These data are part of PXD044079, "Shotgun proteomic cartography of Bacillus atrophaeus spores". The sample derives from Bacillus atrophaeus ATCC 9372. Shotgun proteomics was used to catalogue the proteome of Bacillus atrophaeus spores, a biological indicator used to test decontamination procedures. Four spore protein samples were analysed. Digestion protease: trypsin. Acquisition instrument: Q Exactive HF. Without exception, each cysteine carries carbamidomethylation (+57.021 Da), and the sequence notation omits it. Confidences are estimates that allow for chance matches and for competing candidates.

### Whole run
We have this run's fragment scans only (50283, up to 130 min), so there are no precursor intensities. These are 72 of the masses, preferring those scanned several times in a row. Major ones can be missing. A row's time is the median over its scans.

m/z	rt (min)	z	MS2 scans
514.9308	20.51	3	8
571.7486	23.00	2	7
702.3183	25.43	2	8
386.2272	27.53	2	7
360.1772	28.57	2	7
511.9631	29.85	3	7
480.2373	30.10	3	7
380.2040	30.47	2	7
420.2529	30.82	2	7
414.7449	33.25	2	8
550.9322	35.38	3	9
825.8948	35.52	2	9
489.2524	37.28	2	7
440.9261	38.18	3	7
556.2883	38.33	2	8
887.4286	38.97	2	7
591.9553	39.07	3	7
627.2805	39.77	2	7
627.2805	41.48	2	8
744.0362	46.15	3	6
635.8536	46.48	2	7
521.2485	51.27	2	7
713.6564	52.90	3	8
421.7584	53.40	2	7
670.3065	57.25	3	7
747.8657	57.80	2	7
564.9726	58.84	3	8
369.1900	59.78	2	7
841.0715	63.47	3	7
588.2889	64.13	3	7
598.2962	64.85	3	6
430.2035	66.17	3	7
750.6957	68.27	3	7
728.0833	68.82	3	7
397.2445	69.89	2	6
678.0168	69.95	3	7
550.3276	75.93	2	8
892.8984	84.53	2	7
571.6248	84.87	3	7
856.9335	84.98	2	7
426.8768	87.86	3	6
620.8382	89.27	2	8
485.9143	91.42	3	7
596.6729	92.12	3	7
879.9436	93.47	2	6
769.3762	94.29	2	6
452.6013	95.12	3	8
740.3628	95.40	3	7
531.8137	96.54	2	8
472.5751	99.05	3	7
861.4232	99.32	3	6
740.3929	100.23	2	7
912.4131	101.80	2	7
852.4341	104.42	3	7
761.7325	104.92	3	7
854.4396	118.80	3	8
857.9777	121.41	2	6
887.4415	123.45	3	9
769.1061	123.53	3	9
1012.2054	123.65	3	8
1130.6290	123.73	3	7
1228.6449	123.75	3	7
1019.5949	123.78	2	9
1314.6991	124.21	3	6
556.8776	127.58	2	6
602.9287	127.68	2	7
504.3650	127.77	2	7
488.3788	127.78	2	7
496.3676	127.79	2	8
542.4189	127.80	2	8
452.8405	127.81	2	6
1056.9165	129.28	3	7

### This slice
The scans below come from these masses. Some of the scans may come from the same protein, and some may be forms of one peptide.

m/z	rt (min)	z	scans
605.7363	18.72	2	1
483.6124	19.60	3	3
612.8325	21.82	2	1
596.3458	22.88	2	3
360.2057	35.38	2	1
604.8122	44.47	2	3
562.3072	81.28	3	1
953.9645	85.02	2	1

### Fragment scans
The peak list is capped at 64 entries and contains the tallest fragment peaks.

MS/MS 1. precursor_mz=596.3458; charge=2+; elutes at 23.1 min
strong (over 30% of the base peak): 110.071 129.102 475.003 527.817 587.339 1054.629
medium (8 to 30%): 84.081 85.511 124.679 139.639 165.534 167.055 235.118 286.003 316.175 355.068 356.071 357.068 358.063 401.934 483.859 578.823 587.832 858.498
Peptide matches:
* HPVIKIDQNK [90%]
Source protein: Oxalate decarboxylase (BATR1942_14555, A0ABN3ZFJ5)
Peak identities: 858.50 is y(7); 1054.63 is y(9); 527.82 is y(9)(2+); 235.12 is b(2); 129.10 is y(1)-H2O; 316.18 is b(3)-H2O; 587.34 is prec-H2O(2+); 587.83 is prec-NH3(2+); 84.08 is immonium K-NH3; 110.07 is immonium H

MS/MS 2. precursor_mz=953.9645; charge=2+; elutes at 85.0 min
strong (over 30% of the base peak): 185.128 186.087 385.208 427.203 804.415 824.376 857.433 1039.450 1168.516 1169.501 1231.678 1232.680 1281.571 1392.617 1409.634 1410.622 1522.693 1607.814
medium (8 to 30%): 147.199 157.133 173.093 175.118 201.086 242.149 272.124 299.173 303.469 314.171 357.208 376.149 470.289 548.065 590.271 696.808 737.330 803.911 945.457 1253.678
Peptide matches:
* LAEALQLENTSFYHDR [99%]
Source protein: Ribosomal RNA small subunit methyltransferase G (gidB, A0ABM5M3D8)
Peak identities: 175.12 is y(1); 427.20 is y(3); 590.27 is y(4); 737.33 is y(5); 824.38 is y(6); 1039.45 is y(8); 1168.52 is y(9); 1281.57 is y(10); 1409.63 is y(11); 185.13 is b(2); 314.17 is b(3); 385.21 is b(4); 1392.62 is y(11)-NH3; 696.81 is y(11)-NH3(2+); 157.13 is a(2); 945.46 is prec-NH3(2+); 173.09 is AE-CO internal; 201.09 is AE internal; 242.15 is LQ internal; 272.12 is AEA internal

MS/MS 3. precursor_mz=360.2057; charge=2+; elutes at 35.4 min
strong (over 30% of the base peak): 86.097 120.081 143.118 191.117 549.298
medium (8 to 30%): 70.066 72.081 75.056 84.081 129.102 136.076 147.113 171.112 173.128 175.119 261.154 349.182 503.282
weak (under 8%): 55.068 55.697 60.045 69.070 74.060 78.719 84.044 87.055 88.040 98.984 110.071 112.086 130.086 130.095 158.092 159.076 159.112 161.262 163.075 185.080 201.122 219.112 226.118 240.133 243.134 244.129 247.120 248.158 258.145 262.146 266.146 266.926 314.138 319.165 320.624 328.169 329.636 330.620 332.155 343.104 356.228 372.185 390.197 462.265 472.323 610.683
Peptide matches:
* GISLSSR [99%]
Source protein: Ribosomal RNA small subunit methyltransferase G (gidB, A0ABM5M3D8)
Peak identities: 175.12 is y(1); 349.18 is y(3); 462.27 is y(4); 549.30 is y(5); 171.11 is b(2); 258.15 is b(3); 158.09 is y(1)-NH3; 332.16 is y(3)-NH3; 266.15 is y(5)-H2O(2+); 240.13 is b(3)-H2O; 143.12 is a(2); 173.13 is IS-CO internal; 201.12 is IS internal; 60.05 is immonium S; 86.10 is immonium L/I; 112.09 is immonium R-NH3

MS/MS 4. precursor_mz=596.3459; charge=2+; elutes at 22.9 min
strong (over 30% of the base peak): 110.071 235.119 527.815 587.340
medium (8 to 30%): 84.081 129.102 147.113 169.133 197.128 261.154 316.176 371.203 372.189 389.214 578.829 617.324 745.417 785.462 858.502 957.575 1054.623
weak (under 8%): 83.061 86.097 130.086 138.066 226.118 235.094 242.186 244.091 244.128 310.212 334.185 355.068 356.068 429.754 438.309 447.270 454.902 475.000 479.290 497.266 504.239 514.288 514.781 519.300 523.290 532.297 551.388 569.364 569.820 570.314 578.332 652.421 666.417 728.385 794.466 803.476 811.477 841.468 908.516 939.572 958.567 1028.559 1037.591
The same precursor as scan 1 and at about the same time. The peaks in common include that scan's b(2), y(7), y(9) and y(9)(2+).
Peptide matches:
* HPVIKIDQNK [99%]
Source protein: Oxalate decarboxylase (BATR1942_14555, A0ABN3ZFJ5)
Peak identities: 147.11 is y(1); 261.15 is y(2); 389.21 is y(3); 504.24 is y(4); 617.32 is y(5); 745.42 is y(6); 858.50 is y(7); 429.75 is y(7)(2+); 957.58 is y(8); 479.29 is y(8)(2+); 1054.62 is y(9); 527.82 is y(9)(2+); 235.12 is b(2); 334.19 is b(3); 447.27 is b(4); 803.48 is b(7); 523.29 is b(9)(2+); 129.10 is y(1)-H2O; 130.09 is y(1)-NH3; 244.13 is y(2)-NH3; 371.20 is y(3)-H2O; 372.19 is y(3)-NH3; 728.39 is y(6)-NH3; 841.47 is y(7)-NH3; 1037.59 is y(9)-NH3; 519.30 is y(9)-NH3(2+); 316.18 is b(3)-H2O; 785.46 is b(7)-H2O; 1028.56 is b(9)-NH3; 514.29 is b(9)-H2O(2+); 514.78 is b(9)-NH3(2+); 587.34 is prec-H2O(2+); 169.13 is PV-CO internal; 197.13 is PV internal; 242.19 is IK internal; 244.09 is DQ internal; 310.21 is PVI internal; 438.31 is PVIK internal; 551.39 is PVIKI internal; 666.42 is PVIKID internal; 84.08 is immonium K-NH3; 86.10 is immonium L/I; 110.07 is immonium H

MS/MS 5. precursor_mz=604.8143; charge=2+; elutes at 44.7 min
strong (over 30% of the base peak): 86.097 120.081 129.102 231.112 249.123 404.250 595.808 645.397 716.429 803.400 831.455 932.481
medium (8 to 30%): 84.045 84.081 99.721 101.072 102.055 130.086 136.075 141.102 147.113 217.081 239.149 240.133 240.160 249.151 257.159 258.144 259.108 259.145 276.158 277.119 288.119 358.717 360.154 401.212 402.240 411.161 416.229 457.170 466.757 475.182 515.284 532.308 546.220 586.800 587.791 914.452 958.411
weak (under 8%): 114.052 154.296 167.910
Peptide matches:
* EFTDALQKEK [99%]
Source protein: Oxalate decarboxylase (BATR1942_14555, A0ABN3ZFJ5)
Peak identities: 147.11 is y(1); 276.16 is y(2); 404.25 is y(3); 532.31 is y(4); 645.40 is y(5); 716.43 is y(6); 358.72 is y(6)(2+); 831.46 is y(7); 416.23 is y(7)(2+); 466.76 is y(8)(2+); 277.12 is b(2); 129.10 is y(1)-H2O; 130.09 is y(1)-NH3; 258.14 is y(2)-H2O; 515.28 is y(4)-NH3; 259.11 is b(2)-H2O; 360.15 is b(3)-H2O; 475.18 is b(4)-H2O; 546.22 is b(5)-H2O; 102.06 is a(1); 249.12 is a(2); 595.81 is prec-H2O(2+); 217.08 is TD internal; 257.16 is QK internal; 288.12 is TDA internal; 84.05 is immonium E-H2O; 84.08 is immonium K-NH3; 86.10 is immonium L/I; 101.07 is immonium Q; 120.08 is immonium F

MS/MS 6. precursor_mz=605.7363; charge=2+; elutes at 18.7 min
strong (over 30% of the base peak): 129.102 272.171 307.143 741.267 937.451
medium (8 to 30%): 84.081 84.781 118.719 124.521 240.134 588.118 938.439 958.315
Peptide matches: unknown

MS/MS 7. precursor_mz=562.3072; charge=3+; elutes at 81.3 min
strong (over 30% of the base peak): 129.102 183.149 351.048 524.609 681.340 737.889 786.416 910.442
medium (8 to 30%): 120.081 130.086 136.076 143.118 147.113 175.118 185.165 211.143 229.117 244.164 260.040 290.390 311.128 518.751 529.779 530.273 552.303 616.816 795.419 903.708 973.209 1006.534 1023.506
Peptide matches:
* LPLEESDRNIIVMR [90%]
Source protein: Ribosomal RNA small subunit methyltransferase G (gidB, A0ABM5M3D8)
Peak identities: 175.12 is y(1); 552.30 is y(9)(2+); 616.82 is y(10)(2+); 681.34 is y(11)(2+); 737.89 is y(12)(2+); 786.42 is y(13)(2+); 524.61 is y(13)(3+); 211.14 is b(2); 518.75 is b(9)-H2O(2+); 183.15 is a(2)

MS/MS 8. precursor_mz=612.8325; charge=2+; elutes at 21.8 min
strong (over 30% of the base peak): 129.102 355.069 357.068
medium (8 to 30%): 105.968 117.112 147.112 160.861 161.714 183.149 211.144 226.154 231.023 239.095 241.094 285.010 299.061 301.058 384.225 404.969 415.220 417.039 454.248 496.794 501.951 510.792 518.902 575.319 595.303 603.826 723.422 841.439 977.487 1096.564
Peptide matches:
* KPGTPNKSPIEG [99%]
Source protein: Ribosomal RNA small subunit methyltransferase G (gidB, A0ABM5M3D8)
Peak identities: 415.22 is y(4); 841.44 is y(8); 1096.56 is y(11); 226.15 is b(2); 384.23 is b(4); 723.42 is b(7); 454.25 is b(9)(2+); 510.79 is b(10)(2+); 575.32 is b(11)(2+); 603.83 is prec-H2O(2+)

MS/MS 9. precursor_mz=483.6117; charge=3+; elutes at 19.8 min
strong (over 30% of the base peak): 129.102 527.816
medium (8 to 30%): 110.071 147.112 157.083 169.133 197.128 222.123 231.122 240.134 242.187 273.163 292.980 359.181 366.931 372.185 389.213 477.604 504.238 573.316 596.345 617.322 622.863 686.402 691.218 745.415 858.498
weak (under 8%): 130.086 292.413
Against scan 4, the neutral mass is about 257.14 Da heavier. Shared peaks include scan 4's y(1), y(3), y(4), y(5), y(6), y(7) and y(9)(2+).
Peptide matches:
* EKHPVIKIDQNK [99%]
Source protein: Oxalate decarboxylase (BATR1942_14555, A0ABN3ZFJ5)
Peak identities: 147.11 is y(1); 389.21 is y(3); 504.24 is y(4); 617.32 is y(5); 745.42 is y(6); 858.50 is y(7); 527.82 is y(9)(2+); 596.35 is y(10)(2+); 129.10 is y(1)-H2O; 130.09 is y(1)-NH3; 372.19 is y(3)-NH3; 240.13 is b(2)-H2O; 573.32 is b(5)-H2O; 686.40 is b(6)-H2O; 477.60 is prec-H2O(3+); 169.13 is PV-CO internal; 197.13 is PV internal; 242.19 is IK internal; 110.07 is immonium H

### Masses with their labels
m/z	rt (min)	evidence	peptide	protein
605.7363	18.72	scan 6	unlabelled	-
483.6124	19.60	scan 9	EKHPVIKIDQNK	Oxalate decarboxylase (A0ABN3ZFJ5)
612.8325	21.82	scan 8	KPGTPNKSPIEG	gidB
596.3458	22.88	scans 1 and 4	HPVIKIDQNK	Oxalate decarboxylase (A0ABN3ZFJ5)
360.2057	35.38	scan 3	GISLSSR	gidB
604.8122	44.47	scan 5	EFTDALQKEK	Oxalate decarboxylase (A0ABN3ZFJ5)
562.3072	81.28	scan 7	LPLEESDRNIIVMR	gidB
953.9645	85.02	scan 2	LAEALQLENTSFYHDR	gidB

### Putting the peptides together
- Scans 1, 4, 5 and 9: 3 peptides of Oxalate decarboxylase (BATR1942_14555, A0ABN3ZFJ5). These scans cover residues 366-385 of its 385 residues.
- Scans 2, 3, 7 and 8: 4 peptides of Ribosomal RNA small subunit methyltransferase G (gidB, A0ABM5M3D8). These scans cover residues 14-20, 112-127, 203-216 and 228-239 of its 239 residues.